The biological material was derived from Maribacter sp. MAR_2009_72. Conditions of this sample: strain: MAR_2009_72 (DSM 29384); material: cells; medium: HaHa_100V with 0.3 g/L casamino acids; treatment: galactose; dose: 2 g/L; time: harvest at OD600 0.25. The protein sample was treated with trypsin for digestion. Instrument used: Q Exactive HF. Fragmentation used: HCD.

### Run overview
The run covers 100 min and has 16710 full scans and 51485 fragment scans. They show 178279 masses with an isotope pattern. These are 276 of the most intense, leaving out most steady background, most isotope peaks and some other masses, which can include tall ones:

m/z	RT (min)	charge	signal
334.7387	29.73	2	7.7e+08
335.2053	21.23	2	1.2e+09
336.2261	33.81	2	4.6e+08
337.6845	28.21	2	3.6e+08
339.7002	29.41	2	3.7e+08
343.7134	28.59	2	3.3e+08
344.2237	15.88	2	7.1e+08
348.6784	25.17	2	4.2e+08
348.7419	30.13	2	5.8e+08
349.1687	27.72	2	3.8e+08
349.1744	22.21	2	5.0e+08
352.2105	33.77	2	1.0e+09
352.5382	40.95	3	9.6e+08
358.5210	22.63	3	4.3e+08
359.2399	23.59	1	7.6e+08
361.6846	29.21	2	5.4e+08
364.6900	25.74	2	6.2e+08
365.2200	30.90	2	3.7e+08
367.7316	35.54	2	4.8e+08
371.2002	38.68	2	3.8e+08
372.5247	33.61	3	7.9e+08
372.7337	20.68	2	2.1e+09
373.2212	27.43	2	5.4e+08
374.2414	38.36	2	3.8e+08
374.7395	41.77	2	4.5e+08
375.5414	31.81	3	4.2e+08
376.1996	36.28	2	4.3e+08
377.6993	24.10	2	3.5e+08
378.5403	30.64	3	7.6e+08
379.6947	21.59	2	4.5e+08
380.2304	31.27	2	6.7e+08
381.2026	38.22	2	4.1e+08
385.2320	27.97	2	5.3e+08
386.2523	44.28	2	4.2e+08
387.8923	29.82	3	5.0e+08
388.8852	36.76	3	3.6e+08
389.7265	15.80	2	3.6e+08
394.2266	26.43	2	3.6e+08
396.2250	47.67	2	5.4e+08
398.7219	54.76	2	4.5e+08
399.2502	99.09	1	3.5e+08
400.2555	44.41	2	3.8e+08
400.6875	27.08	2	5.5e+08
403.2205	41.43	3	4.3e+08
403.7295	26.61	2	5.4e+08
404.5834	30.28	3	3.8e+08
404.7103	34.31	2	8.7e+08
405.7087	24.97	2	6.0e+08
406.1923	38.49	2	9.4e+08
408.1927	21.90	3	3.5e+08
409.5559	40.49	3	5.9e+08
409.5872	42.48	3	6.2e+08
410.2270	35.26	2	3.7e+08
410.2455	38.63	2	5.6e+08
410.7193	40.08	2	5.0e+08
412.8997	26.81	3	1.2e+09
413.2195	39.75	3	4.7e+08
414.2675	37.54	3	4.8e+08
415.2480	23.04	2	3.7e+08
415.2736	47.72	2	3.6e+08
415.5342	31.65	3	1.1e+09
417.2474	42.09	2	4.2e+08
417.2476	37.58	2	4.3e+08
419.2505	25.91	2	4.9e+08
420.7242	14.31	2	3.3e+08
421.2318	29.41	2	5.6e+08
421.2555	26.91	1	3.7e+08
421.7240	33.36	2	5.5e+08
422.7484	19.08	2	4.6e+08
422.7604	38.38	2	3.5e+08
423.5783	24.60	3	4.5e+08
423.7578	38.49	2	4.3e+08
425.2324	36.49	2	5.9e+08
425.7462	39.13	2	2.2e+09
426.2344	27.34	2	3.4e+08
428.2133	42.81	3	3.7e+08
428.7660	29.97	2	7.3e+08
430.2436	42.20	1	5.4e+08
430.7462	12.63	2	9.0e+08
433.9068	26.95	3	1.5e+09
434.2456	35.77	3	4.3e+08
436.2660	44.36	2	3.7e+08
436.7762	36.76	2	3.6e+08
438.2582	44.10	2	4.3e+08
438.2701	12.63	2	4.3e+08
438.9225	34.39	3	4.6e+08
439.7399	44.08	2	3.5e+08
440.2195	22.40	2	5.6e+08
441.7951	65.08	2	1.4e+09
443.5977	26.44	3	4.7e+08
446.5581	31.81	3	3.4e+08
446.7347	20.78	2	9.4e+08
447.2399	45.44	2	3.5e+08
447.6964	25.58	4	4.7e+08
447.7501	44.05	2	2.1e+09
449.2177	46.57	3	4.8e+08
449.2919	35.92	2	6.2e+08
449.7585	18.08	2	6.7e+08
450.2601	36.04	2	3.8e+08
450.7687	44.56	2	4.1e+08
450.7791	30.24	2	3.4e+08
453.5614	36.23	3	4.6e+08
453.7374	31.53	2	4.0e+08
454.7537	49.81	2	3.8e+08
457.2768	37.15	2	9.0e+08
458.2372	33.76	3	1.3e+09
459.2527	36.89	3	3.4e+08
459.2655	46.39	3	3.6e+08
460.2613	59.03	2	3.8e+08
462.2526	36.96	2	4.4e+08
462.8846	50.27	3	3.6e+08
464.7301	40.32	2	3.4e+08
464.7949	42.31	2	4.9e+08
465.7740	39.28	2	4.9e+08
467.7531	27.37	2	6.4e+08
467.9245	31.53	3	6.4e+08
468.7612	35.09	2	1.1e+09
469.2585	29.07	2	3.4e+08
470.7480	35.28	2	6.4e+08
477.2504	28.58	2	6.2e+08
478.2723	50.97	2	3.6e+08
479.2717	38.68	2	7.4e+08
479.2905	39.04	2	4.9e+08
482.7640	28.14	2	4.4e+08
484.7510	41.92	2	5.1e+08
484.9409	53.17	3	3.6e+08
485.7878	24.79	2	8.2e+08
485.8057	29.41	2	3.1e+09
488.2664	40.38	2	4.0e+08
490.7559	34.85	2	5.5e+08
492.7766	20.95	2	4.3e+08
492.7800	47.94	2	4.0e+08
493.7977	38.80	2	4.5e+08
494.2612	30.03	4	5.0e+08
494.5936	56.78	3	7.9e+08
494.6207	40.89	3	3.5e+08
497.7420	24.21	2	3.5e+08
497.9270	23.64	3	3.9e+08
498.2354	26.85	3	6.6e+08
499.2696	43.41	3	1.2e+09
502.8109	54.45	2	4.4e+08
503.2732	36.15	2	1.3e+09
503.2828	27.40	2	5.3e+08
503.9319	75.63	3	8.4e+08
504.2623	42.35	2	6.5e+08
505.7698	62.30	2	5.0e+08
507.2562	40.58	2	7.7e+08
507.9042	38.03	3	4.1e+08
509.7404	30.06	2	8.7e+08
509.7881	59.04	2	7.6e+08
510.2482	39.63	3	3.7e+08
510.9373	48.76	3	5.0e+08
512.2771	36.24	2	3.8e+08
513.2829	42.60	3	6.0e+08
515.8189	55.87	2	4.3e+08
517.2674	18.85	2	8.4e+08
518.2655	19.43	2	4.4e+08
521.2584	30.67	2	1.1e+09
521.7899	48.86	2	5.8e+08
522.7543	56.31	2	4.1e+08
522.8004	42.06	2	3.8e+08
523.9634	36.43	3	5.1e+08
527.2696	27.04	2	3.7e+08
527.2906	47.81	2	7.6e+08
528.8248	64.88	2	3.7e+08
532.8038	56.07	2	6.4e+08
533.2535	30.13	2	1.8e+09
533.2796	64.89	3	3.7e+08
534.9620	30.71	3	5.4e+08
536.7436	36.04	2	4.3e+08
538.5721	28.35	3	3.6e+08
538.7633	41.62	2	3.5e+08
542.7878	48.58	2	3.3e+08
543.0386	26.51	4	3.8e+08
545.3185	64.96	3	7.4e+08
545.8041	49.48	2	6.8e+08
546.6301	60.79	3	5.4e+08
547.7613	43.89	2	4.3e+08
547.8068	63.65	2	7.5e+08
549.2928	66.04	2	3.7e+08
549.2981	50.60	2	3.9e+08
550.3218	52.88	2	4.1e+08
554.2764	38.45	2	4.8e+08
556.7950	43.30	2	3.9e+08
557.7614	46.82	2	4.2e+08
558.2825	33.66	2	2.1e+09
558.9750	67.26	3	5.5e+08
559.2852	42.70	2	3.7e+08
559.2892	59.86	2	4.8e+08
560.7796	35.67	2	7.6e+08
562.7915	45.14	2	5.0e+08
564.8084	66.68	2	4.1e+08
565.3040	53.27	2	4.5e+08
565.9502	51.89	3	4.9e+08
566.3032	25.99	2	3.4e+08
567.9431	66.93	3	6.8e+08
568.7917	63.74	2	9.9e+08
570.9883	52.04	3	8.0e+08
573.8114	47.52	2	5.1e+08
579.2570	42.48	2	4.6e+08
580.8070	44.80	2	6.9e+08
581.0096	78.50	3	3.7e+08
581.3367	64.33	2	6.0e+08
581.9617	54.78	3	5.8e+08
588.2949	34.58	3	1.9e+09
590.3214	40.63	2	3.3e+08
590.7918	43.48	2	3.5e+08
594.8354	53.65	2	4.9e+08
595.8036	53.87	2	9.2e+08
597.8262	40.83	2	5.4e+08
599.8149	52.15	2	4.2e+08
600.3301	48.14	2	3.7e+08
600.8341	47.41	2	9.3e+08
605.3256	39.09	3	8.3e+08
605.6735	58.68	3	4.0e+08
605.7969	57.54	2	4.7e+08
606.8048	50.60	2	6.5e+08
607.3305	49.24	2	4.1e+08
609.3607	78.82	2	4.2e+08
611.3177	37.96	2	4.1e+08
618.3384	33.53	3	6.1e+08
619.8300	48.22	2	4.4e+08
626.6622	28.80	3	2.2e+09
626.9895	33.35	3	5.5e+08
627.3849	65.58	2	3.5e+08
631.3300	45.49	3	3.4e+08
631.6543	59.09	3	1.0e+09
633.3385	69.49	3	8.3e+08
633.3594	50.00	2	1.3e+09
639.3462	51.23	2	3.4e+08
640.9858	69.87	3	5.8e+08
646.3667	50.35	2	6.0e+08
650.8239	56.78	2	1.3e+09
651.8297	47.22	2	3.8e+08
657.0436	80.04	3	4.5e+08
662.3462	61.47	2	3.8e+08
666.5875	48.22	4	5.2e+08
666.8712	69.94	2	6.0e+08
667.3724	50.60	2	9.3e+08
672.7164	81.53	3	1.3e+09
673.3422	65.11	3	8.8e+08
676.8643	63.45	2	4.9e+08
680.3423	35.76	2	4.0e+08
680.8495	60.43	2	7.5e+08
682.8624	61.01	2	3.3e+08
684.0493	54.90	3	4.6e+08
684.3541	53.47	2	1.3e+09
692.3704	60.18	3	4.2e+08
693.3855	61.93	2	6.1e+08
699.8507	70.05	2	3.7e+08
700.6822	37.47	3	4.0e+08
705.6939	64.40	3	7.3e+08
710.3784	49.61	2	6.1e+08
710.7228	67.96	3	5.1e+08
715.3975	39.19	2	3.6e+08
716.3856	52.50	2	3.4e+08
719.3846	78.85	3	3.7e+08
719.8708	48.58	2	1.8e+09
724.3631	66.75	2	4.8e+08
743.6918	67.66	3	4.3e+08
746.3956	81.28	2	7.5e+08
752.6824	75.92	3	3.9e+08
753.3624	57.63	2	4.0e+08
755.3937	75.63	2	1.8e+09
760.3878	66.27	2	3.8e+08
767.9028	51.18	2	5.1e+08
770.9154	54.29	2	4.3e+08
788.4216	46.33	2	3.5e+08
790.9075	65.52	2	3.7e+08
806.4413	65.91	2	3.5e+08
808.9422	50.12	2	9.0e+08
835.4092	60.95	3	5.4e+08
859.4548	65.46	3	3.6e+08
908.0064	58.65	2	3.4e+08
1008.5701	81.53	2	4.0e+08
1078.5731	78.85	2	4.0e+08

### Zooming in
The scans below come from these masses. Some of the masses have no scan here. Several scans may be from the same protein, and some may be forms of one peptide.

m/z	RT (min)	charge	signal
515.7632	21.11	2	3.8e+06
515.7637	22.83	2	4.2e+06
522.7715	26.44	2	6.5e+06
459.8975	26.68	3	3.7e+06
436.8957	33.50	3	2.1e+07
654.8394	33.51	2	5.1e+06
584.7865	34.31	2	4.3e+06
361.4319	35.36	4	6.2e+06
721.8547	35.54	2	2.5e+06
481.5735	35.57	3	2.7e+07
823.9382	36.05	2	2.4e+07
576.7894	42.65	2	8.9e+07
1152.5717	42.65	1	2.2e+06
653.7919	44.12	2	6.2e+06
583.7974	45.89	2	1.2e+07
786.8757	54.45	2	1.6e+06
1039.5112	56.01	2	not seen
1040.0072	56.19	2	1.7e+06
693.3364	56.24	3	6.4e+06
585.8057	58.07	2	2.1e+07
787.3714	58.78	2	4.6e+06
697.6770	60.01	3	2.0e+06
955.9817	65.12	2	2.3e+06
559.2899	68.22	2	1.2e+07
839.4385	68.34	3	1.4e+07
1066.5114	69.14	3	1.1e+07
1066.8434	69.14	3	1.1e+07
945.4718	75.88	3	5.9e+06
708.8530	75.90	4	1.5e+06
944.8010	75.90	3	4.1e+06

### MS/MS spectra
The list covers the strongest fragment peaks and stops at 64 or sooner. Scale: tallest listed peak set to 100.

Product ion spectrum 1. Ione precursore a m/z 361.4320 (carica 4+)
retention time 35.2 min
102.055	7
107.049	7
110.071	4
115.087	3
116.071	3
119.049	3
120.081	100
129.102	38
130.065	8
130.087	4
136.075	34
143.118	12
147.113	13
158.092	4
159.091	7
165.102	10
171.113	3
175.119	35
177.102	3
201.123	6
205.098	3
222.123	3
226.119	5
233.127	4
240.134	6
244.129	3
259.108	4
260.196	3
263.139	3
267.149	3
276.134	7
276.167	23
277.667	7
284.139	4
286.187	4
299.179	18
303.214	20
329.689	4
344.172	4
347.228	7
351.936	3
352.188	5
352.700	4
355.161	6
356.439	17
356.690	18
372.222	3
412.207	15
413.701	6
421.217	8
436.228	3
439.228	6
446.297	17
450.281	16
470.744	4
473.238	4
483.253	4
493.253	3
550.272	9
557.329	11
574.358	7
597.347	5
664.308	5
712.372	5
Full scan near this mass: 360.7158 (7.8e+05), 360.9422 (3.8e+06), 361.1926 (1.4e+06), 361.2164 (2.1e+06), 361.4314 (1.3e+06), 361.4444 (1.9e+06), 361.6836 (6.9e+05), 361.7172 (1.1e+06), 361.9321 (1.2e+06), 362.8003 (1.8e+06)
Assignments:
ion	m/z
y1	175.119
y2	276.167
y3	439.228
b2^2	129.102
y1-NH3	158.092
y3-H2O	421.217
b7-H2O^2	436.228
imm E	102.055
imm Y	136.075
imm W	159.091
Shortlist:
* KKYPWEGDYTR (90%)
Protein: Protein involved in gliding motility GldJ (SAMN05192540_0450, A0A1H4JLK9, Maribacter dokdonensis)

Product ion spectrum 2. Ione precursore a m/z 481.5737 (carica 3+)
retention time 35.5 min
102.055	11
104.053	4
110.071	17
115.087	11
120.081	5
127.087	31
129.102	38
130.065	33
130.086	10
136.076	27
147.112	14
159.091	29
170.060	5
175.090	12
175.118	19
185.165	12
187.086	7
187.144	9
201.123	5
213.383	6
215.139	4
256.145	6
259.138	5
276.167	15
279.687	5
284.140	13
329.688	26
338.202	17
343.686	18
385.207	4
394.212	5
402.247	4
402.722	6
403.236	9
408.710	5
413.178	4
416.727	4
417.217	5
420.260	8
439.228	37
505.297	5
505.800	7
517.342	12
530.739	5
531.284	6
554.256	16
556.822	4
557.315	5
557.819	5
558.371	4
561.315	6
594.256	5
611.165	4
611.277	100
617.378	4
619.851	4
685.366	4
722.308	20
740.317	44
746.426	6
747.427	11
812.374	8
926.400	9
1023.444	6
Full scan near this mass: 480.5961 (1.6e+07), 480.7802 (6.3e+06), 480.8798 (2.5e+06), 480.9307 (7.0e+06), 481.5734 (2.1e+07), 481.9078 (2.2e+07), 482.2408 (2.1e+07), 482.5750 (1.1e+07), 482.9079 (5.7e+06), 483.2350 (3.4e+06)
The same neutral mass as scan 1, in a different charge state and at about the same time. Recurring here: scan 1's b2^2, y1, y2 and y3.
Assignments:
ion	m/z
y1	175.118
y2	276.167
y3	439.228
y4	554.256
y5	611.277
y6	740.317
y7	926.400
y8	1023.444
b2^2	129.102
b3	420.260
y2-NH3	259.138
y5-NH3	594.256
y6-H2O	722.308
b3-H2O	402.247
b3-NH3	403.236
b5-NH3^2	343.686
int. PW-CO	256.145
int. PW	284.140
int. PWE	413.178
imm E	102.055
imm Y	136.076
imm W	159.091
Shortlist:
* KKYPWEGDYTR (99%)
Protein: Protein involved in gliding motility GldJ (SAMN05192540_0450, A0A1H4JLK9, Maribacter dokdonensis)

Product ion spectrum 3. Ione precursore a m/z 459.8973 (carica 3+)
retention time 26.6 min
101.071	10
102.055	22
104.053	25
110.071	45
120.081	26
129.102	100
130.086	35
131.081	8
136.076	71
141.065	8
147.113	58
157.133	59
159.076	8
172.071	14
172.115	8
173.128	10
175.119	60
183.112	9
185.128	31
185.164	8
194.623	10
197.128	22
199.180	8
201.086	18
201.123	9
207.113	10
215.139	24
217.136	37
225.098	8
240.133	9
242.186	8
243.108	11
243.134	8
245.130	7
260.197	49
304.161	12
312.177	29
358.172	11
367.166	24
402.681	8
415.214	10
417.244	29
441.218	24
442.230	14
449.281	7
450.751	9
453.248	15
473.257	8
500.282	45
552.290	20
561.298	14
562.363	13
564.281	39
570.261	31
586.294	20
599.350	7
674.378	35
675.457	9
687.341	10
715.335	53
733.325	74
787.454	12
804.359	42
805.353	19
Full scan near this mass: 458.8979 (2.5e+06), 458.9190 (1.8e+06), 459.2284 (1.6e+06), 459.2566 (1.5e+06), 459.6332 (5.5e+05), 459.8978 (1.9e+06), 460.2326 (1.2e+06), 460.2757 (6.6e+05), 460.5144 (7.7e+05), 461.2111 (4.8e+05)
Assignments:
ion	m/z
y1	175.119
y2	304.161
y3	417.244
y4	564.281
b5	586.294
b6	715.335
b6^2	358.172
y4-CH4SO	500.282
y5-CH4SO	599.350
a6	687.341
imm E	102.055
imm M	104.053
Shortlist:
* TDRVNEVM(+15.99)LER (99%)
Protein: Protein involved in gliding motility GldJ (SAMN05192540_0450, A0A1H4JLK9, Maribacter dokdonensis)

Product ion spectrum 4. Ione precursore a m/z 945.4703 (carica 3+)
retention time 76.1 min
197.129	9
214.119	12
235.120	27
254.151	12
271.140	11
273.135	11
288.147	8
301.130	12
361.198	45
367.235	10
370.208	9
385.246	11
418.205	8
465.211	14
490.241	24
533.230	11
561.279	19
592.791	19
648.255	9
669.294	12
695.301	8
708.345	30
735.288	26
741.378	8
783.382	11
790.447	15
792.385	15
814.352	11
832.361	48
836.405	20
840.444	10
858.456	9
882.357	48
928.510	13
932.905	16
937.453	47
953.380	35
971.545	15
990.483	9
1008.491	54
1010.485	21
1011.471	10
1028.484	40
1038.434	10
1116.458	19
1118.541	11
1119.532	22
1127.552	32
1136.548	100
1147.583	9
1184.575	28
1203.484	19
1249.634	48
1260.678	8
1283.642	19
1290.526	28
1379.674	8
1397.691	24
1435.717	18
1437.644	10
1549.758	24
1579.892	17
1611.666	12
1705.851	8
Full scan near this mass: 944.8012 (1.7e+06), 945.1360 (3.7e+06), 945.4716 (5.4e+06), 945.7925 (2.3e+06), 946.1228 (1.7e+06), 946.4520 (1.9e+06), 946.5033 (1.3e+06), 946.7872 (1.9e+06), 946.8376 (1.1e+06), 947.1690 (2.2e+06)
Assignments:
ion	m/z
y2	361.198
y3	490.241
y4	561.279
y5	708.345
y6	836.405
y7	937.453
y8	1008.491
y9	1136.548
y10	1249.634
y11	1435.717
y12	1549.758
y14	1705.851
b2	235.120
b6	669.294
b7	832.361
b8^2	465.211
b9	1028.484
b10	1127.552
b11	1184.575
b11^2	592.791
b12	1283.642
b13	1397.691
b14^2	792.385
y8-H2O	990.483
y9-H2O	1118.541
y9-NH3	1119.532
b3-H2O	288.147
b7-H2O	814.352
b13-H2O	1379.674
b14-H2O^2	783.382
int. PV	197.129
int. VN	214.119
int. GVN	271.140
int. NW-CO	273.135
int. NW	301.130
int. VGVN	370.208
int. PAYAEY	695.301
Shortlist:
* HPAYAEYPVVGVNWIQATQFAEWR with an M+2 precursor (99%)
Protein: Protein involved in gliding motility GldJ (SAMN05192540_0450, A0A1H4JLK9, Maribacter dokdonensis)

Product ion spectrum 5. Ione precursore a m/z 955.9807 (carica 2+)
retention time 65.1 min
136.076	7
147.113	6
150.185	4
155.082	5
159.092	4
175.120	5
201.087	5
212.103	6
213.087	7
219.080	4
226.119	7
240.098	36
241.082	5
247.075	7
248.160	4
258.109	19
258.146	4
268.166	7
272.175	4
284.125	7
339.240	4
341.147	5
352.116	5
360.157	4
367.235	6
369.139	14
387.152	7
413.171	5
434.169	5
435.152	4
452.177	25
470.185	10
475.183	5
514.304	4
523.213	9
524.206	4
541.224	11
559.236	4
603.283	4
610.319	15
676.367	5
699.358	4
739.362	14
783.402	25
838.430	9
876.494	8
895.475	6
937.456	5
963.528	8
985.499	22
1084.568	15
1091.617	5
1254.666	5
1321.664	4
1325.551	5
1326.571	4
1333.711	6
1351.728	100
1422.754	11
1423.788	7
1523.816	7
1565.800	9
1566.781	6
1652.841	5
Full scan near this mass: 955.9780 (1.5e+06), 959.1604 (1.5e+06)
Assignments:
ion	m/z
y1	147.113
y2	248.160
y6	610.319
y7	739.362
y8	838.430
y9	985.499
y10	1084.568
y12	1254.666
y13	1351.728
y13^2	676.367
y14	1422.754
y15	1523.816
y16	1652.841
b2	258.109
b3	387.152
b5	559.236
y13-H2O	1333.711
b2-H2O	240.098
b2-NH3	241.082
b3-H2O	369.139
b4-H2O	470.185
b5-H2O	541.224
int. PG	155.082
int. APG	226.119
int. PGL	268.166
int. PGLV	367.235
int. PGLVF	514.304
Shortlist:
* EQETAPGLVFVEGGTFTK with an M+1 precursor (99%)
Protein: Protein involved in gliding motility GldJ (SAMN05192540_0450, A0A1H4JLK9, Maribacter dokdonensis)

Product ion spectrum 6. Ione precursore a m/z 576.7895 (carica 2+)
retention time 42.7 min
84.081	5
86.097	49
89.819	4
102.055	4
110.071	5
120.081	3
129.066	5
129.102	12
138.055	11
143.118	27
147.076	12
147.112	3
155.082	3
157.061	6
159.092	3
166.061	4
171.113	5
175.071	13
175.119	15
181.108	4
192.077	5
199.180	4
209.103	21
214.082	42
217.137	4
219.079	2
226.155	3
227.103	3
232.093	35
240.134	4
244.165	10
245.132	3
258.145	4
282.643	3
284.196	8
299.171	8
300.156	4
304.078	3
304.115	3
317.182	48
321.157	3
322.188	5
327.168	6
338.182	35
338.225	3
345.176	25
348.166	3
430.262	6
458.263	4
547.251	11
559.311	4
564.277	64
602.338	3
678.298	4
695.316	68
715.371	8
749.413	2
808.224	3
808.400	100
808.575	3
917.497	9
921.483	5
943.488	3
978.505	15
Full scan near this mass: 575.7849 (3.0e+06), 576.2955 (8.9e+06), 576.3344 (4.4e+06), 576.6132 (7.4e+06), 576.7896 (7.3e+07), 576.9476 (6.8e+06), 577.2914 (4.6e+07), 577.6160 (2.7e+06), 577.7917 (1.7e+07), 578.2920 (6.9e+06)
Assignments:
ion	m/z
y1	175.119
y2	338.182
y4	564.277
y5	695.316
y5^2	348.166
y6	808.400
y7	921.483
y8	978.505
b2	175.071
b3	232.093
b4	345.176
b5	458.263
y2-NH3	321.157
y4-NH3	547.251
b2-H2O	157.061
b3-H2O	214.082
b4-H2O	327.168
a2	147.076
a4	317.182
int. GI-CO	143.118
int. GI	171.113
int. IM-CO	217.137
int. PE	227.103
int. SGI-H2O	240.134
int. IM	245.132
int. SGI	258.145
int. GII	284.196
imm L/I	86.097
imm E	102.055
Shortlist:
* SSGIIMPEYR (99%)
Protein: Protein involved in gliding motility GldJ (SAMN05192540_0450, A0A1H4JLK9, Maribacter dokdonensis)

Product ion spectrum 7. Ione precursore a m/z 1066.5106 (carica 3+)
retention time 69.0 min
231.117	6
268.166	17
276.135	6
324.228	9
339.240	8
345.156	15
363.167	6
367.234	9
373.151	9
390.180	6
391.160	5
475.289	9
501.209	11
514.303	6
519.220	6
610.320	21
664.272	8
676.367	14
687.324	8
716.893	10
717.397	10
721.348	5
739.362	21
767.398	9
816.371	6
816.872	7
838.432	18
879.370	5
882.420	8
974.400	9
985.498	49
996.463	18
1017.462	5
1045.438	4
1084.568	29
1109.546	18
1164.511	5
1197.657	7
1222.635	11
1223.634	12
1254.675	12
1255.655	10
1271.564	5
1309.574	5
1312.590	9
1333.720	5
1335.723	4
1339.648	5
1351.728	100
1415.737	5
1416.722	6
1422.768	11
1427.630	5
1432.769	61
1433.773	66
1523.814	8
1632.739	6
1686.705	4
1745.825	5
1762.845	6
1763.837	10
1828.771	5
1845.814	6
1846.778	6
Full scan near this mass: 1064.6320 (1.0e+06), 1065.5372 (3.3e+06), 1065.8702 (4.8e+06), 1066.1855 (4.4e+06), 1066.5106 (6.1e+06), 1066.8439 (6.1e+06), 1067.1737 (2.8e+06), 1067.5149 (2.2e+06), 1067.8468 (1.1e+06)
Assignments:
ion	m/z
y6	610.320
y7	739.362
y8	838.432
y9	985.498
y10	1084.568
y11	1197.657
y12	1254.675
y13	1351.728
y13^2	676.367
y14	1422.768
y15	1523.814
y24^2	1339.648
b4	391.160
b5	519.220
y7-H2O	721.348
y13-H2O	1333.720
b4-H2O	373.151
b5-H2O	501.209
b6-H2O	664.272
b8-H2O	879.370
b16-NH3	1828.771
a4	363.167
int. PGL	268.166
int. FQ	276.135
int. PGLV	367.234
int. GGFQ	390.180
int. PGLVF	514.303
Shortlist:
* EGGFQYNTDFKEQETAPGLVFVEGGTFTK with an M+1 precursor (85%)
* other (15%)
Protein: Protein involved in gliding motility GldJ (SAMN05192540_0450, A0A1H4JLK9, Maribacter dokdonensis)

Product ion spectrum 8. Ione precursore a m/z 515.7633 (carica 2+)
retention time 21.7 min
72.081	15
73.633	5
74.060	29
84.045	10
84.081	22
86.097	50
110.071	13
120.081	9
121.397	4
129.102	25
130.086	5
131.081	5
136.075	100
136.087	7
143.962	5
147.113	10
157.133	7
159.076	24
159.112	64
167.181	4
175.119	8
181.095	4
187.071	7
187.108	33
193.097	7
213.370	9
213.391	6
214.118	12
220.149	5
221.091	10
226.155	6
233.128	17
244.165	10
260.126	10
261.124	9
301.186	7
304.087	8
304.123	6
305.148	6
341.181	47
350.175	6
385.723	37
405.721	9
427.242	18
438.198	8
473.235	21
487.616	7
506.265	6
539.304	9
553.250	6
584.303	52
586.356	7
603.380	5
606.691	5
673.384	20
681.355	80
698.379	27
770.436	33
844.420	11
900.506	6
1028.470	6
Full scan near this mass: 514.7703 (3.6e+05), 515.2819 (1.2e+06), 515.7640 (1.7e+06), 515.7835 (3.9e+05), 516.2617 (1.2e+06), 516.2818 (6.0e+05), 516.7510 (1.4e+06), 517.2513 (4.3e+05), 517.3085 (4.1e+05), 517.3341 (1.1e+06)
Assignments:
ion	m/z
y1	147.113
y2	244.165
y5	584.303
y6	681.355
y6^2	341.181
y7	844.420
b2	187.108
b3	350.175
y1-H2O	129.102
y1-NH3	130.086
y2-H2O	226.155
a2	159.112
int. YP-CO	233.128
int. YP	261.124
int. PPEN	438.198
imm V	72.081
imm E-H2O	84.045
imm K-NH3	84.081
imm Y	136.075
Shortlist:
* SVYPPENPK (99%)
Protein: Protein involved in gliding motility GldJ (SAMN05192540_0450, A0A1H4JLK9, Maribacter dokdonensis)

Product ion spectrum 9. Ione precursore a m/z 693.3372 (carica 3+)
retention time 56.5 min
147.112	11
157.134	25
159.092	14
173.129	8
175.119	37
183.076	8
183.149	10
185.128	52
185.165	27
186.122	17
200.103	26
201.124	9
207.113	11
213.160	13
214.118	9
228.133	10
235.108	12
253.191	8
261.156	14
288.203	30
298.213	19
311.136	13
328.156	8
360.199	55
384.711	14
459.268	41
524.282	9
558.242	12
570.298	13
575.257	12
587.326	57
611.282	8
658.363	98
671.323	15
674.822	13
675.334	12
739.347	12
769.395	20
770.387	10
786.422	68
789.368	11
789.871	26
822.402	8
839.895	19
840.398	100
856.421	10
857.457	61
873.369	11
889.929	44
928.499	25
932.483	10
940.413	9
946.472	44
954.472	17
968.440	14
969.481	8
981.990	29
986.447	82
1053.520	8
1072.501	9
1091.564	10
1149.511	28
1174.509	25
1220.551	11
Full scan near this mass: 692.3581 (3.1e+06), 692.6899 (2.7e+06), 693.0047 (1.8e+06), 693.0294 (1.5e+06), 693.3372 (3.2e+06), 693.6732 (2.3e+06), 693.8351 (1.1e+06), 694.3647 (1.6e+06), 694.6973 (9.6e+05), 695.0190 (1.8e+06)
Assignments:
ion	m/z
y1	175.119
y3	360.199
y4	459.268
y5	587.326
y6	658.363
y7	786.422
y8	857.457
y9	928.499
y10	1091.564
b6	671.323
b8	986.447
b9	1149.511
b10	1220.551
y5-NH3	570.298
y7-NH3	769.395
b8-H2O	968.440
a2	183.149
int. AQ	200.103
int. YA-CO	207.113
int. QV	228.133
int. YA	235.108
int. PTETE	558.242
imm W	159.092
Shortlist:
* LPTETEWEYAAQAQVGQR with an M+1 precursor (99%)
Protein: Protein involved in gliding motility GldJ (SAMN05192540_0450, A0A1H4JLK9, Maribacter dokdonensis)

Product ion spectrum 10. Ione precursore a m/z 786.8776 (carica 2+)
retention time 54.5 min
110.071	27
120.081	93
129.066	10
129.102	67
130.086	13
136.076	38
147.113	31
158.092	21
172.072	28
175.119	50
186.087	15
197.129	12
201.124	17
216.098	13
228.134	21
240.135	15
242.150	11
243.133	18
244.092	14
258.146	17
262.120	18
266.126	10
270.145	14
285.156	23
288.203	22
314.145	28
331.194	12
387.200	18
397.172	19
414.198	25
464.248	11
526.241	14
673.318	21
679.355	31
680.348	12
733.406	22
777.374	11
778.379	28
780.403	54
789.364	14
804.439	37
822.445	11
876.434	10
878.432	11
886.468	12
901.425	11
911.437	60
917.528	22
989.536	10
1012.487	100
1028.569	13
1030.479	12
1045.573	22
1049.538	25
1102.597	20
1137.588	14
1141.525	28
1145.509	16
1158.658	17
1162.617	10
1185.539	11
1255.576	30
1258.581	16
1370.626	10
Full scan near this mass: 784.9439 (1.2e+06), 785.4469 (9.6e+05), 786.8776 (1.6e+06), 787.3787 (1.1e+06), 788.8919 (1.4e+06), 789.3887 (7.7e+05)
Assignments:
ion	m/z
y1	175.119
y2	288.203
y5	679.355
y6	780.403
y7	911.437
y8	1012.487
y9	1141.525
y10	1255.576
y1-NH3	158.092
prec-NH3^2	778.379
imm F	120.081
imm Y	136.076
Shortlist:
* LGFNETMTNNYLR (99%)
Protein: Protein involved in gliding motility GldJ (SAMN05192540_0450, A0A1H4JLK9, Maribacter dokdonensis)
Likely interfering peptide: NAQIDELDFSYEK (2+, m/z 786.36): y1 147.113, b2 186.087, b3 314.145, y5 673.318, y7 901.425, y8 1030.479, y10 1258.581

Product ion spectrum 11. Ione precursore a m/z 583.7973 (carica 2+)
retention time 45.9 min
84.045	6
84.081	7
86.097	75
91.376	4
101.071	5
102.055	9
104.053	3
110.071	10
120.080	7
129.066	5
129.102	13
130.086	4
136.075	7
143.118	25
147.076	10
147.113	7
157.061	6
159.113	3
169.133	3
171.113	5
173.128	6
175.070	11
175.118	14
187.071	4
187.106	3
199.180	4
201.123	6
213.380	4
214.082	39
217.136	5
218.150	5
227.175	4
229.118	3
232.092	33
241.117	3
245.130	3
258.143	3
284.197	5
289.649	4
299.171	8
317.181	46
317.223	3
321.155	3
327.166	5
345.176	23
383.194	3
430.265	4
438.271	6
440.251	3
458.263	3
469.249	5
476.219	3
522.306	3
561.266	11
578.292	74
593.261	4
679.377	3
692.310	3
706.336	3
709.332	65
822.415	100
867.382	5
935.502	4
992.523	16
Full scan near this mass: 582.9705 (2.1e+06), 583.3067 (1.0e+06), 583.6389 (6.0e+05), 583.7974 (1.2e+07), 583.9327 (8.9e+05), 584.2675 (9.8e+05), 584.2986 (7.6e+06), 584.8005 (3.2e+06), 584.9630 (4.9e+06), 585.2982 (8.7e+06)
Against scan 6, the neutral mass is about 14.02 Da heavier. Shared peaks include scan 6's b2, b3, b4, b5 and y1. Moved by the same mass: scan 6's y4 to 578.292, y5 to 709.332, y6 to 822.415, y7 to 935.502, y8 to 992.523.
Assignments:
ion	m/z
y1	175.118
y4	578.292
y5	709.332
y6	822.415
y7	935.502
y8	992.523
b2	175.070
b3	232.092
b4	345.176
b5	458.263
y2-NH3	321.155
y4-NH3	561.266
y5-NH3	692.310
b2-H2O	157.061
b3-H2O	214.082
b4-H2O	327.166
b5-H2O	440.251
a2	147.076
a4	317.181
a5	430.265
int. GI-CO	143.118
int. GI	171.113
int. II-CO	199.180
int. IM-CO	217.136
int. II	227.175
int. PE(+14.02)	241.117
int. IM	245.130
int. SGI	258.143
int. GII	284.197
imm L/I	86.097
imm M	104.053
imm Y	136.075
Shortlist:
* SSGIIMPE(+14.02)YR (90%)
Protein: Protein involved in gliding motility GldJ (SAMN05192540_0450, A0A1H4JLK9, Maribacter dokdonensis)

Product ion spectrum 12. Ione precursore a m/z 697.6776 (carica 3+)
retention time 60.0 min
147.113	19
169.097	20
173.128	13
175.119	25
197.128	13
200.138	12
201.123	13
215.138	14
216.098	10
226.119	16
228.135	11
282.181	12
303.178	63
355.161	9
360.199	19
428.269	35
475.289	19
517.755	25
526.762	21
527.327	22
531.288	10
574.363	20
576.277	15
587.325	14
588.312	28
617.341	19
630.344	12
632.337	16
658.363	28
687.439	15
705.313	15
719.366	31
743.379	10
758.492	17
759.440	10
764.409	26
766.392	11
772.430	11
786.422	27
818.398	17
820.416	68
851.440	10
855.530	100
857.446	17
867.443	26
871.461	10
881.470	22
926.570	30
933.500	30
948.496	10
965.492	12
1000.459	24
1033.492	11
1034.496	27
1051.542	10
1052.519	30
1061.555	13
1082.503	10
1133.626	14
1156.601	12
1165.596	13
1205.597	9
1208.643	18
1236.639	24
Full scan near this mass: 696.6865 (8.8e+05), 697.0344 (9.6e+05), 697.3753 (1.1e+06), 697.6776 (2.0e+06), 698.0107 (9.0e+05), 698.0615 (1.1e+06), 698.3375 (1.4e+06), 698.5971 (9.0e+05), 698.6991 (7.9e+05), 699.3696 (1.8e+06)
Assignments:
ion	m/z
y1	175.119
y2	303.178
y3	360.199
y5	587.325
y6	658.363
y7	786.422
b8	1000.459
Shortlist:
* LPTE(+14.02)TEWEYAAQAQVGQR (15%)
* LPTETE(+14.02)WEYAAQAQVGQR (10%)
* LPTETEWE(+14.02)YAAQAQVGQR (10%)
* other (65%)
Positional isomers that this scan does not fully resolve.
Protein: Protein involved in gliding motility GldJ (SAMN05192540_0450, A0A1H4JLK9, Maribacter dokdonensis), if the peptide is right

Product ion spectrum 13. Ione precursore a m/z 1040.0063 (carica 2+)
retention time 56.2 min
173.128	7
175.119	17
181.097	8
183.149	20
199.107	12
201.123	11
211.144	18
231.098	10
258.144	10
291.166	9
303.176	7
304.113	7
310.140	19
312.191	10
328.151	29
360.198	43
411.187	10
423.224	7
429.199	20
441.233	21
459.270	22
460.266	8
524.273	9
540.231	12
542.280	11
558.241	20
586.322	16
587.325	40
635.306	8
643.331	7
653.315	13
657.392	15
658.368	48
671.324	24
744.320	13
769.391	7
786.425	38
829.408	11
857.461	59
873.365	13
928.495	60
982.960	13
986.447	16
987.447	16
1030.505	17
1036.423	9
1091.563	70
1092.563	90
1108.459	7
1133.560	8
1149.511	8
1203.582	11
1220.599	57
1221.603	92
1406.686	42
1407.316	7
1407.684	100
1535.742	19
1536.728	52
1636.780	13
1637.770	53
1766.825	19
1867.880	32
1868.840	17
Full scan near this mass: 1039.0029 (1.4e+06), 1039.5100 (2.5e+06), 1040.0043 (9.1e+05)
Assignments:
ion	m/z
y1	175.119
y2	303.176
y3	360.198
y4	459.270
y5	587.325
y6	658.368
y7	786.425
y8	857.461
y9	928.495
y10	1091.563
y11	1220.599
y12	1406.686
y13	1535.742
y14	1636.780
b2	211.144
b3	312.191
b4	441.233
b5	542.280
b6	671.324
b8	986.447
b9	1149.511
y7-NH3	769.391
y11-NH3	1203.582
b4-H2O	423.224
b5-H2O	524.273
b6-H2O	653.315
a2	183.149
a6	643.331
prec-NH3^2	1030.505
int. PT-H2O	181.097
int. PT	199.107
int. TE	231.098
int. PTE-H2O	310.140
int. PTE	328.151
int. PTET	429.199
int. PTETE	558.241
int. PTETEW	744.320
b8 iso1	987.447
y10 iso1	1092.563
y11 iso1	1221.603
y12 iso1	1407.684
y14 iso1	1637.770
Shortlist:
* LPTETEWEYAAQAQVGQR with an M+2 precursor (99%)
Protein: Protein involved in gliding motility GldJ (SAMN05192540_0450, A0A1H4JLK9, Maribacter dokdonensis)

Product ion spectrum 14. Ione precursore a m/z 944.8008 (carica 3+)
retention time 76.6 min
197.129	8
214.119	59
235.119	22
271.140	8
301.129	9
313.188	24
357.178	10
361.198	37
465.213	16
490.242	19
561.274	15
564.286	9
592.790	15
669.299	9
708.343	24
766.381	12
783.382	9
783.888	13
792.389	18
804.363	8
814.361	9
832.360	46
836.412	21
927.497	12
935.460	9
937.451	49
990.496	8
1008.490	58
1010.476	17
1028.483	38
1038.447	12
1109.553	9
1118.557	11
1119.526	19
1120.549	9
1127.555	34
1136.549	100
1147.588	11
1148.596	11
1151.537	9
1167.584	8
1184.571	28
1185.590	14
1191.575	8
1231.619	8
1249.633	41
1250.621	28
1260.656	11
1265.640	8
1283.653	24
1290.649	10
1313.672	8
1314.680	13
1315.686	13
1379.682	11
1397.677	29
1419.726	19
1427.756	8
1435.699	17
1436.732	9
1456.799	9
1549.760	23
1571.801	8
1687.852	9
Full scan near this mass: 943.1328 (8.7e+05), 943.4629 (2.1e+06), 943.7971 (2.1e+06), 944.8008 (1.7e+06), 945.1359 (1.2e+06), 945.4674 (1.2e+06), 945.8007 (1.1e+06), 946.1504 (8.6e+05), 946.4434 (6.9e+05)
Assignments:
ion	m/z
y2	361.198
y3	490.242
y4	561.274
y5	708.343
y6	836.412
y7	937.451
y8	1008.490
y9	1136.549
y10	1249.633
y11	1435.699
y12	1549.760
b2	235.119
b6	669.299
b7	832.360
b8^2	465.213
b9	1028.483
b10	1127.555
b10^2	564.286
b11	1184.571
b11^2	592.790
b12	1283.653
b13	1397.677
b14^2	792.389
y8-H2O	990.496
y9-H2O	1118.557
y9-NH3	1119.526
y10-H2O	1231.619
y12-H2O^2	766.381
y14-H2O	1687.852
y22-H2O^2	1290.649
b7-H2O	814.361
b9-H2O	1010.476
b10-H2O	1109.553
b12-H2O	1265.640
b13-H2O	1379.682
b14-H2O^2	783.382
a7	804.363
int. PV	197.129
int. VN	214.119
int. GVN	271.140
int. NW	301.129
int. IQA	313.188
b14-H2O^2 iso1	783.888
Shortlist:
* HPAYAEYPVVGVNWIQATQFAEWR (99%)
Protein: Protein involved in gliding motility GldJ (SAMN05192540_0450, A0A1H4JLK9, Maribacter dokdonensis)

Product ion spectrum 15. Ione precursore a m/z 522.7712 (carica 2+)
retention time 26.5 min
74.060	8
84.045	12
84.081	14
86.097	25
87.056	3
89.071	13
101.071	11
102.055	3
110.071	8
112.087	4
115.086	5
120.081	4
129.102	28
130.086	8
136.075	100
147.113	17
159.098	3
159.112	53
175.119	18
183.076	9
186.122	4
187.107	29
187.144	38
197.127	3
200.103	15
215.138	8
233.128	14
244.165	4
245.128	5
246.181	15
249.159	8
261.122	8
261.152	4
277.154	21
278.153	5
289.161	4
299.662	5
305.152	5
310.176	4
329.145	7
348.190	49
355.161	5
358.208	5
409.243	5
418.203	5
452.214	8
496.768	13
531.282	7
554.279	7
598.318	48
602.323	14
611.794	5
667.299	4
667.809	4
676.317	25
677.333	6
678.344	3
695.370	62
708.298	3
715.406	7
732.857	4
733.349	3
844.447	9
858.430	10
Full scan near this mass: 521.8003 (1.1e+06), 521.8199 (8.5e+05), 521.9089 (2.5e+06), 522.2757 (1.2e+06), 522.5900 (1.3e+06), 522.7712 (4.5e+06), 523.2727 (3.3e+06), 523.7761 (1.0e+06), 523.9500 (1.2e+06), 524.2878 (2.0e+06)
Against scan 8, this peptide measures about 14.02 Da heavier. Recurring here: that scan's b2, y1 and y2. Moved by the same mass, divided by the ion's charge: scan 8's y5 to 598.318, y6 to 695.370, y6^2 to 348.190, y7 to 858.430.
Assignments:
ion	m/z
y1	147.113
y2	244.165
y3	358.208
y5	598.318
y5^2	299.662
y6	695.370
y6^2	348.190
y7	858.430
b2	187.107
y1-H2O	129.102
y1-NH3	130.086
y6-NH3	678.344
a2	159.112
int. YP-CO	233.128
int. YP	261.122
int. PE(+14.02)N	355.161
int. PPE(+14.02)N	452.214
imm K-NH3	84.081
imm N	87.056
imm Y	136.075
Shortlist:
* SVYPPE(+14.02)NPK (90%)
Protein: Protein involved in gliding motility GldJ (SAMN05192540_0450, A0A1H4JLK9, Maribacter dokdonensis)

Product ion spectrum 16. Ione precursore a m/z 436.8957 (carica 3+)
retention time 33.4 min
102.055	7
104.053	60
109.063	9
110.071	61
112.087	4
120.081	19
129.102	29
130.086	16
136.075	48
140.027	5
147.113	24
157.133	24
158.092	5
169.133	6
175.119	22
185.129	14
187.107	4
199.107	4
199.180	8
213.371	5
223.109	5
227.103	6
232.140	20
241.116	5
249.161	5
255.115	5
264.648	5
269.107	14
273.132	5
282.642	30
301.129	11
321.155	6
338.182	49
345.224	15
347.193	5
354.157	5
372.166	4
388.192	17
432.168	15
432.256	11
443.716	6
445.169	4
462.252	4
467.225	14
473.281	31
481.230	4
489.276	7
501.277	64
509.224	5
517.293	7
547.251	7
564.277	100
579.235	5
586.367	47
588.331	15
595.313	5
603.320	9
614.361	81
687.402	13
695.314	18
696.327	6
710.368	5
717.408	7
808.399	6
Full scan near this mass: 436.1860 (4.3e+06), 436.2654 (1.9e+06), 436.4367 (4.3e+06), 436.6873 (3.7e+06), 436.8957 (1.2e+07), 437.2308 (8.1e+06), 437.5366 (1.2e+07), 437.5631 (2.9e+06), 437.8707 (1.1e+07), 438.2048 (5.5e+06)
Against scan 6, the neutral mass is about 156.10 Da heavier. Shared peaks include scan 6's y1, y2, y4, y5 and y6. Shifted by that mass: scan 6's b3 to 388.192 (b4 here), b4 to 501.277 (b5 here), b5 to 614.361 (b6 here).
Assignments:
ion	m/z
y1	175.119
y2	338.182
y3	467.225
y4	564.277
y4^2	282.642
y5	695.314
y6	808.399
b4	388.192
b5	501.277
b6	614.361
y1-NH3	158.092
y2-NH3	321.155
y4-NH3	547.251
a5	473.281
a6	586.367
int. PE-CO	199.107
int. PE	227.103
imm E	102.055
imm M	104.053
imm R-NH3	112.087
imm Y	136.075
Shortlist:
* RSSGIIMPEYR (99%)
Protein: Protein involved in gliding motility GldJ (SAMN05192540_0450, A0A1H4JLK9, Maribacter dokdonensis)
Likely interfering peptide: MHYFEGGGSIGR (3+, m/z 437.54): y2 232.140, b2 269.107, y3 345.224, b3 432.168, y4 432.256, y5 489.276, b4 579.235, y7 603.320

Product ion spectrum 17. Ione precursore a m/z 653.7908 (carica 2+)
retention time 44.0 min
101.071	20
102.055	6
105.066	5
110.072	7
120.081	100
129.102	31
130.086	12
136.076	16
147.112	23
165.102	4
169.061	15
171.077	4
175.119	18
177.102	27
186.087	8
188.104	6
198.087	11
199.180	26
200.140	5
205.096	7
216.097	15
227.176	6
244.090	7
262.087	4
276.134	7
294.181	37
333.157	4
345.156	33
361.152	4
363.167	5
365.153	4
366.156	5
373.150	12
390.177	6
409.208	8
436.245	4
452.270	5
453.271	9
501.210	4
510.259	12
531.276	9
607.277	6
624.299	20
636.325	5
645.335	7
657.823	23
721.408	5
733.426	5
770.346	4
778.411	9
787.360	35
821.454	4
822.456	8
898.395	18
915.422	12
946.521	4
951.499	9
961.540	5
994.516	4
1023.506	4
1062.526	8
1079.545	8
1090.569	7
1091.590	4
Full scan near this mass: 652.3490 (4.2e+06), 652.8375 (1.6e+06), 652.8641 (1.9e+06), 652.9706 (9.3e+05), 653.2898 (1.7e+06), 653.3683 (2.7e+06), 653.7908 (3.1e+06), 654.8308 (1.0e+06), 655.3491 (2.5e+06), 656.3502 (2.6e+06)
Assignments:
ion	m/z
y1	147.112
y2	294.181
y3	409.208
y4	510.259
y5	624.299
y6	787.360
y7	915.422
b3	244.090
y1-H2O	129.102
y1-NH3	130.086
y5-NH3	607.277
y7-NH3	898.395
b2-H2O	169.061
b4-H2O	373.150
b5-H2O	501.210
a1	102.055
a3	216.097
int. GF-CO	177.102
int. GF	205.096
int. FQ	276.134
int. GFQ	333.157
int. GGFQ	390.177
imm Q	101.071
imm F	120.081
imm Y	136.076
Shortlist:
* EGGFQYNTDFK with an M+1 precursor (99%)
Protein: Protein involved in gliding motility GldJ (SAMN05192540_0450, A0A1H4JLK9, Maribacter dokdonensis)

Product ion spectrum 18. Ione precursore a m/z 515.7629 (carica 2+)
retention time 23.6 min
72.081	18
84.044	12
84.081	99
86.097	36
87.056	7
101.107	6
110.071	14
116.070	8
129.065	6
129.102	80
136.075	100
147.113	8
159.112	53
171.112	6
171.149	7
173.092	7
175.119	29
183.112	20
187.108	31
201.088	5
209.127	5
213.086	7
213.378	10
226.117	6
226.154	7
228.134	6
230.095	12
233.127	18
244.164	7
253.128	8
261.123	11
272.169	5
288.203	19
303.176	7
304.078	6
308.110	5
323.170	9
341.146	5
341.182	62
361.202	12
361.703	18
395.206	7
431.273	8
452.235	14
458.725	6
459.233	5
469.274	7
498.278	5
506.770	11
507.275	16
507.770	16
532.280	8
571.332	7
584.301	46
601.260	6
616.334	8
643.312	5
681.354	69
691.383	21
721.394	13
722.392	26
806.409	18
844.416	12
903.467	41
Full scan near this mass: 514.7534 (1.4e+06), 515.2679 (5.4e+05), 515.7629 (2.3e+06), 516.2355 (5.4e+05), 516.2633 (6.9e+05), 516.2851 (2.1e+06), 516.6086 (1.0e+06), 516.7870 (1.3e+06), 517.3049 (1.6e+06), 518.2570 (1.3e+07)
The same precursor as scan 8, but 2 min later. Recurring here: scan 8's b2, y1, y2, y5, y6, y6^2 and y7.
Assignments:
ion	m/z
y1	147.113
y2	244.164
y5	584.301
y6	681.354
y6^2	341.182
y7	844.416
b2	187.108
y1-H2O	129.102
y2-H2O	226.154
a2	159.112
int. PEN	341.146
imm V	72.081
imm E-H2O	84.044
imm K-NH3	84.081
imm N	87.056
imm K	101.107
imm Y	136.075
Shortlist:
* SVYPPENPK (98%)
Protein: Protein involved in gliding motility GldJ (SAMN05192540_0450, A0A1H4JLK9, Maribacter dokdonensis)

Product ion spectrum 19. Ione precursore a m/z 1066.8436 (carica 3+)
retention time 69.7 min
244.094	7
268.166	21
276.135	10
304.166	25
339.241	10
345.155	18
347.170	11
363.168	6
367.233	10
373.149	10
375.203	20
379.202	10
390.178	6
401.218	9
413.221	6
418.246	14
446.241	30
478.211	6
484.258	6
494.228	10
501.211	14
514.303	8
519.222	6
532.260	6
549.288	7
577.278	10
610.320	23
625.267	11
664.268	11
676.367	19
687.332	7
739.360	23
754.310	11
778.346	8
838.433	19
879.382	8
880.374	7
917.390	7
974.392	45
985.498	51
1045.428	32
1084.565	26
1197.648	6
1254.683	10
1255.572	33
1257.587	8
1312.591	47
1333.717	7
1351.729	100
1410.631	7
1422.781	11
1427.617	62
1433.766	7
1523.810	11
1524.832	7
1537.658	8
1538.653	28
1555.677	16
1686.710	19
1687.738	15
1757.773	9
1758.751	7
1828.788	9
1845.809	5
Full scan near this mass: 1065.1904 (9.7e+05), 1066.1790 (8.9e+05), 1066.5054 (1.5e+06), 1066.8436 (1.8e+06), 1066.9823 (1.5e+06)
Assignments:
ion	m/z
y6	610.320
y7	739.360
y8	838.433
y9	985.498
y10	1084.565
y11	1197.648
y12	1254.683
y13	1351.729
y13^2	676.367
y14	1422.781
y15	1523.810
b3	244.094
b5	519.222
b16	1845.809
y13-H2O	1333.717
b4-H2O	373.149
b5-H2O	501.211
b6-H2O	664.268
b15-NH3^2	879.382
b16-NH3	1828.788
int. PGL	268.166
int. GGTF	363.168
int. PGLV	367.233
int. GGFQ	390.178
int. PGLVF	514.303
Shortlist:
* EGGFQYNTDFKEQETAPGLVFVEGGTFTK with an M+2 precursor (85%)
* other (15%)
Protein: Protein involved in gliding motility GldJ (SAMN05192540_0450, A0A1H4JLK9, Maribacter dokdonensis)

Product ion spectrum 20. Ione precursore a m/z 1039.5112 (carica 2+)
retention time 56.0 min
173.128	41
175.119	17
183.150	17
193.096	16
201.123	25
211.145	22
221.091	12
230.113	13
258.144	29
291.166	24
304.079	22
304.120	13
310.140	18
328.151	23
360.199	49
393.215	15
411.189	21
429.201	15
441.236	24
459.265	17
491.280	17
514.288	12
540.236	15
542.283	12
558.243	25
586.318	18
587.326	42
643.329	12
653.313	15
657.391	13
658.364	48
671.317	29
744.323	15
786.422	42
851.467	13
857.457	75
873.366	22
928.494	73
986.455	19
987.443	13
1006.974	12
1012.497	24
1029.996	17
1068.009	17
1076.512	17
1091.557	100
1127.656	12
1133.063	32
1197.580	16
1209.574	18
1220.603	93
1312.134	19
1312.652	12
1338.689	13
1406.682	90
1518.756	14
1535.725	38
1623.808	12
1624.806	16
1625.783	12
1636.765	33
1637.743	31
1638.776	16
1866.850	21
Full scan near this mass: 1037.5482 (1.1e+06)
Assignments:
ion	m/z
y1	175.119
y3	360.199
y4	459.265
y5	587.326
y6	658.364
y7	786.422
y8	857.457
y9	928.494
y10	1091.557
y11	1220.603
y12	1406.682
y13	1535.725
y14	1636.765
y16	1866.850
b2	211.145
b4	441.236
b5	542.283
b6	671.317
b8	986.455
b6-H2O	653.313
a2	183.150
a5	514.288
a6	643.329
prec-H2O^2	1029.996
int. PTE-H2O	310.140
int. PTE	328.151
int. PTET	429.201
int. PTETE	558.243
int. PTETEW	744.323
Shortlist:
* LPTETEWEYAAQAQVGQR with an M+1 precursor (99%)
Protein: Protein involved in gliding motility GldJ (SAMN05192540_0450, A0A1H4JLK9, Maribacter dokdonensis)

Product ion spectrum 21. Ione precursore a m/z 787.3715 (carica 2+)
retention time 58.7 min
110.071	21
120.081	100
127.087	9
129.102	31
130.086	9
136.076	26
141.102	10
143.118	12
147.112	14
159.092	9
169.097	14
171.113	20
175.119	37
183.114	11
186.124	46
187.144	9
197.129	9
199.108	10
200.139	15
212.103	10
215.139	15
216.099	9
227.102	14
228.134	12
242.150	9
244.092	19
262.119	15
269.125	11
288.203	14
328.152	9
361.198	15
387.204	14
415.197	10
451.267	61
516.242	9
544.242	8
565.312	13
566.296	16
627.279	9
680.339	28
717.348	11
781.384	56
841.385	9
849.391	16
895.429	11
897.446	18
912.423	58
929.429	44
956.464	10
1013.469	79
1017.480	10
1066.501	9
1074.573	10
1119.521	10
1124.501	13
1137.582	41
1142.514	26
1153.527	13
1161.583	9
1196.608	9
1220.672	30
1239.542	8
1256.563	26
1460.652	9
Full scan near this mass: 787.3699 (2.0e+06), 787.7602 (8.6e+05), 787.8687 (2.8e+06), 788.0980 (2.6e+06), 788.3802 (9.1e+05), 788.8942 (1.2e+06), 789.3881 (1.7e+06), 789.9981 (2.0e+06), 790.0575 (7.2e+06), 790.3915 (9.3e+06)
Compared with scan 10, the neutral mass is about 0.99 Da heavier. The peaks in common include scan 10's y1 and y2. Shifted by that mass: that scan's y5 to 680.339, y6 to 781.384, y7 to 912.423, y8 to 1013.469, y9 to 1142.514.
Assignments:
ion	m/z
y1	175.119
y2	288.203
y3	451.267
y4	566.296
y5	680.339
y6	781.384
y7	912.423
y8	1013.469
y9	1142.514
y10	1256.563
y12	1460.652
b2	171.113
y9-H2O	1124.501
y10-NH3	1239.542
b4-NH3	415.197
b5-NH3	544.242
a2	143.118
int. TN	216.099
int. NE	244.092
int. FN	262.119
imm F	120.081
imm Y	136.076
Shortlist:
* LGFNETMTNN(+0.98)YLR (75%)
* LGFNETMTN(+0.98)NYLR (20%)
Positional isomers that this scan does not fully resolve.
Protein: Protein involved in gliding motility GldJ (SAMN05192540_0450, A0A1H4JLK9, Maribacter dokdonensis)

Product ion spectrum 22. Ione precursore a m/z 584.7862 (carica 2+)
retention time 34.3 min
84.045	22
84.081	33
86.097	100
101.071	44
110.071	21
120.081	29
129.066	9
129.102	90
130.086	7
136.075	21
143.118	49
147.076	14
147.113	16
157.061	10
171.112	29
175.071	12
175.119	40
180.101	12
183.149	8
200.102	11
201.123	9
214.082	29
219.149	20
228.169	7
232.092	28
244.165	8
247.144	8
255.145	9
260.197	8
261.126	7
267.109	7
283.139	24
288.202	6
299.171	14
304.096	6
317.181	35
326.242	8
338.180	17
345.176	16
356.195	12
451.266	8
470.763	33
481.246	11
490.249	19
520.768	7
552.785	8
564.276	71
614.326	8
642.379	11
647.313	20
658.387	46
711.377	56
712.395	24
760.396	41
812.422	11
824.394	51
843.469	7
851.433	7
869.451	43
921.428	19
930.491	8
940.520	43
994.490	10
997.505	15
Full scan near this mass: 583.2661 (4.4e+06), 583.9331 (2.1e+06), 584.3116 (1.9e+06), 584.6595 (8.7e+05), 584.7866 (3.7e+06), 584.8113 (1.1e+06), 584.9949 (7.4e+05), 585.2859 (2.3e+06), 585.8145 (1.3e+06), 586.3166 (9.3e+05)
Relative to scan 6, this peptide measures about 15.99 Da heavier. The peaks in common include scan 6's b2, b3, b4, y1, y2 and y4. Moved by the same mass: that scan's y6 to 824.394.
Assignments:
ion	m/z
y1	175.119
y2	338.180
y4	564.276
y6	824.394
b2	175.071
b3	232.092
b4	345.176
y5-CH4SO	647.313
y6-CH4SO	760.396
b2-H2O	157.061
b3-H2O	214.082
a2	147.076
a4	317.181
prec-CH4SO^2	552.785
imm E-H2O	84.045
imm L/I	86.097
imm Y	136.075
Shortlist:
* SSGIIM(+15.99)PEYR (99%)
Protein: Protein involved in gliding motility GldJ (SAMN05192540_0450, A0A1H4JLK9, Maribacter dokdonensis)
Likely interfering peptide: VAQGTPYYLR (2+, m/z 584.31): b2 171.112, y2 288.202, b3 299.171, b4 356.195, y3 451.266, y4 614.326, y5 711.377, y7 869.451, y8 997.505

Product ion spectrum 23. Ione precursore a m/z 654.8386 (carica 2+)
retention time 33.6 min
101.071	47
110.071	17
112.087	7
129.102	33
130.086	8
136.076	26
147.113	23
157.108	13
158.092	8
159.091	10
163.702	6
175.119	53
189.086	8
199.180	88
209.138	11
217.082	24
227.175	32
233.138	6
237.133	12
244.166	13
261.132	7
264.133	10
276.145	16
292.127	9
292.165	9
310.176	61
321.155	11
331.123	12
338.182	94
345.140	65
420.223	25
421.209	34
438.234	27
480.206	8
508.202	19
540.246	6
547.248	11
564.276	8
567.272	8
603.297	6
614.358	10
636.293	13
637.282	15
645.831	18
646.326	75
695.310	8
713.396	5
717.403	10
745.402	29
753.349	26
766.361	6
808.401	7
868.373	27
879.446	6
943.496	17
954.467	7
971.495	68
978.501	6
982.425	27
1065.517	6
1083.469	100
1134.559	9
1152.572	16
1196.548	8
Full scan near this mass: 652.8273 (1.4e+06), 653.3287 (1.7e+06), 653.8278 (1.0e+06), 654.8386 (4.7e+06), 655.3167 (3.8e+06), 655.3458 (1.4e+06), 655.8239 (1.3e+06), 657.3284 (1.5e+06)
Same neutral mass as scan 16, at another charge and at about the same time. The peaks in common include scan 16's b6, y1, y2, y4, y5 and y6.
Assignments:
ion	m/z
y1	175.119
y2	338.182
y4	564.276
y5	695.310
y6	808.401
y8	978.501
y10	1152.572
b6	614.358
b7	745.402
b9	971.495
b10	1134.559
y1-H2O	157.108
y1-NH3	158.092
y2-NH3	321.155
y4-NH3	547.248
b9-NH3	954.467
a7	717.403
a9	943.496
prec-H2O^2	645.831
prec-NH3^2	646.326
imm R-NH3	112.087
imm Y	136.076
Shortlist:
* RSSGIIMPEYR (99%)
Protein: Protein involved in gliding motility GldJ (SAMN05192540_0450, A0A1H4JLK9, Maribacter dokdonensis)

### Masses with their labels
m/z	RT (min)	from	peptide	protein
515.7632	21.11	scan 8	SVYPPENPK	Protein involved in gliding motility GldJ (A0A1H4JLK9)
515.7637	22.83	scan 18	SVYPPENPK	Protein involved in gliding motility GldJ (A0A1H4JLK9)
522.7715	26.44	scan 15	SVYPPE(+14.02)NPK	Protein involved in gliding motility GldJ (A0A1H4JLK9)
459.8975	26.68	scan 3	TDRVNEVM(+15.99)LER	Protein involved in gliding motility GldJ (A0A1H4JLK9)
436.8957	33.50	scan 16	RSSGIIMPEYR	Protein involved in gliding motility GldJ (A0A1H4JLK9)
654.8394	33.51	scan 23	RSSGIIMPEYR	Protein involved in gliding motility GldJ (A0A1H4JLK9)
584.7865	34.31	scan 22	SSGIIM(+15.99)PEYR	Protein involved in gliding motility GldJ (A0A1H4JLK9)
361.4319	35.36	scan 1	KKYPWEGDYTR	Protein involved in gliding motility GldJ (A0A1H4JLK9)
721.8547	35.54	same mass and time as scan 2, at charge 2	KKYPWEGDYTR	Protein involved in gliding motility GldJ (A0A1H4JLK9)
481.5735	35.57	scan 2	KKYPWEGDYTR	Protein involved in gliding motility GldJ (A0A1H4JLK9)
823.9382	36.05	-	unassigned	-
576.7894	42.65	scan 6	SSGIIMPEYR	Protein involved in gliding motility GldJ (A0A1H4JLK9)
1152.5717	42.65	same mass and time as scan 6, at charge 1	SSGIIMPEYR	Protein involved in gliding motility GldJ (A0A1H4JLK9)
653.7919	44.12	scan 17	EGGFQYNTDFK with an M+1 precursor	Protein involved in gliding motility GldJ (A0A1H4JLK9)
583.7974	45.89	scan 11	SSGIIMPE(+14.02)YR	Protein involved in gliding motility GldJ (A0A1H4JLK9)
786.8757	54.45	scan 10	LGFNETMTNNYLR	Protein involved in gliding motility GldJ (A0A1H4JLK9)
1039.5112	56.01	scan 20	LPTETEWEYAAQAQVGQR with an M+1 precursor	Protein involved in gliding motility GldJ (A0A1H4JLK9)
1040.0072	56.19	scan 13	LPTETEWEYAAQAQVGQR with an M+2 precursor	Protein involved in gliding motility GldJ (A0A1H4JLK9)
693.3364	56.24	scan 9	LPTETEWEYAAQAQVGQR with an M+1 precursor	Protein involved in gliding motility GldJ (A0A1H4JLK9)
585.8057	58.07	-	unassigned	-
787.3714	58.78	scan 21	LGFNETMTNN(+0.98)YLR (site uncertain)	Protein involved in gliding motility GldJ (A0A1H4JLK9)
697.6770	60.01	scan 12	LPTE(+14.02)TEWEYAAQAQVGQR (only a guess)	Protein involved in gliding motility GldJ (A0A1H4JLK9), if the peptide is right
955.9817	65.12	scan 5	EQETAPGLVFVEGGTFTK with an M+1 precursor	Protein involved in gliding motility GldJ (A0A1H4JLK9)
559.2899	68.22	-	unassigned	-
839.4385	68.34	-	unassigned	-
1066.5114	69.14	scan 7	EGGFQYNTDFKEQETAPGLVFVEGGTFTK with an M+1 precursor	Protein involved in gliding motility GldJ (A0A1H4JLK9)
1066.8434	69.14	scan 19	EGGFQYNTDFKEQETAPGLVFVEGGTFTK with an M+2 precursor	Protein involved in gliding motility GldJ (A0A1H4JLK9)
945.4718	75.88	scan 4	HPAYAEYPVVGVNWIQATQFAEWR with an M+2 precursor	Protein involved in gliding motility GldJ (A0A1H4JLK9)
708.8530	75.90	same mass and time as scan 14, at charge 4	HPAYAEYPVVGVNWIQATQFAEWR	Protein involved in gliding motility GldJ (A0A1H4JLK9)
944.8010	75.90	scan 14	HPAYAEYPVVGVNWIQATQFAEWR	Protein involved in gliding motility GldJ (A0A1H4JLK9)

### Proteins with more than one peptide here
- Scans 1, 2, 3, 4, 5, 6, 7, 8, 9, 10, 11, 13, 14, 15, 16, 17, 18, 19, 20, 21, 22 and 23: 11 peptides of Protein involved in gliding motility GldJ (SAMN05192540_0450, A0A1H4JLK9, Maribacter dokdonensis). These scans cover residues 46-74, 118-126, 145-192, 248-276 and 285-295 of its 556 residues. Scan 12 may belong here too.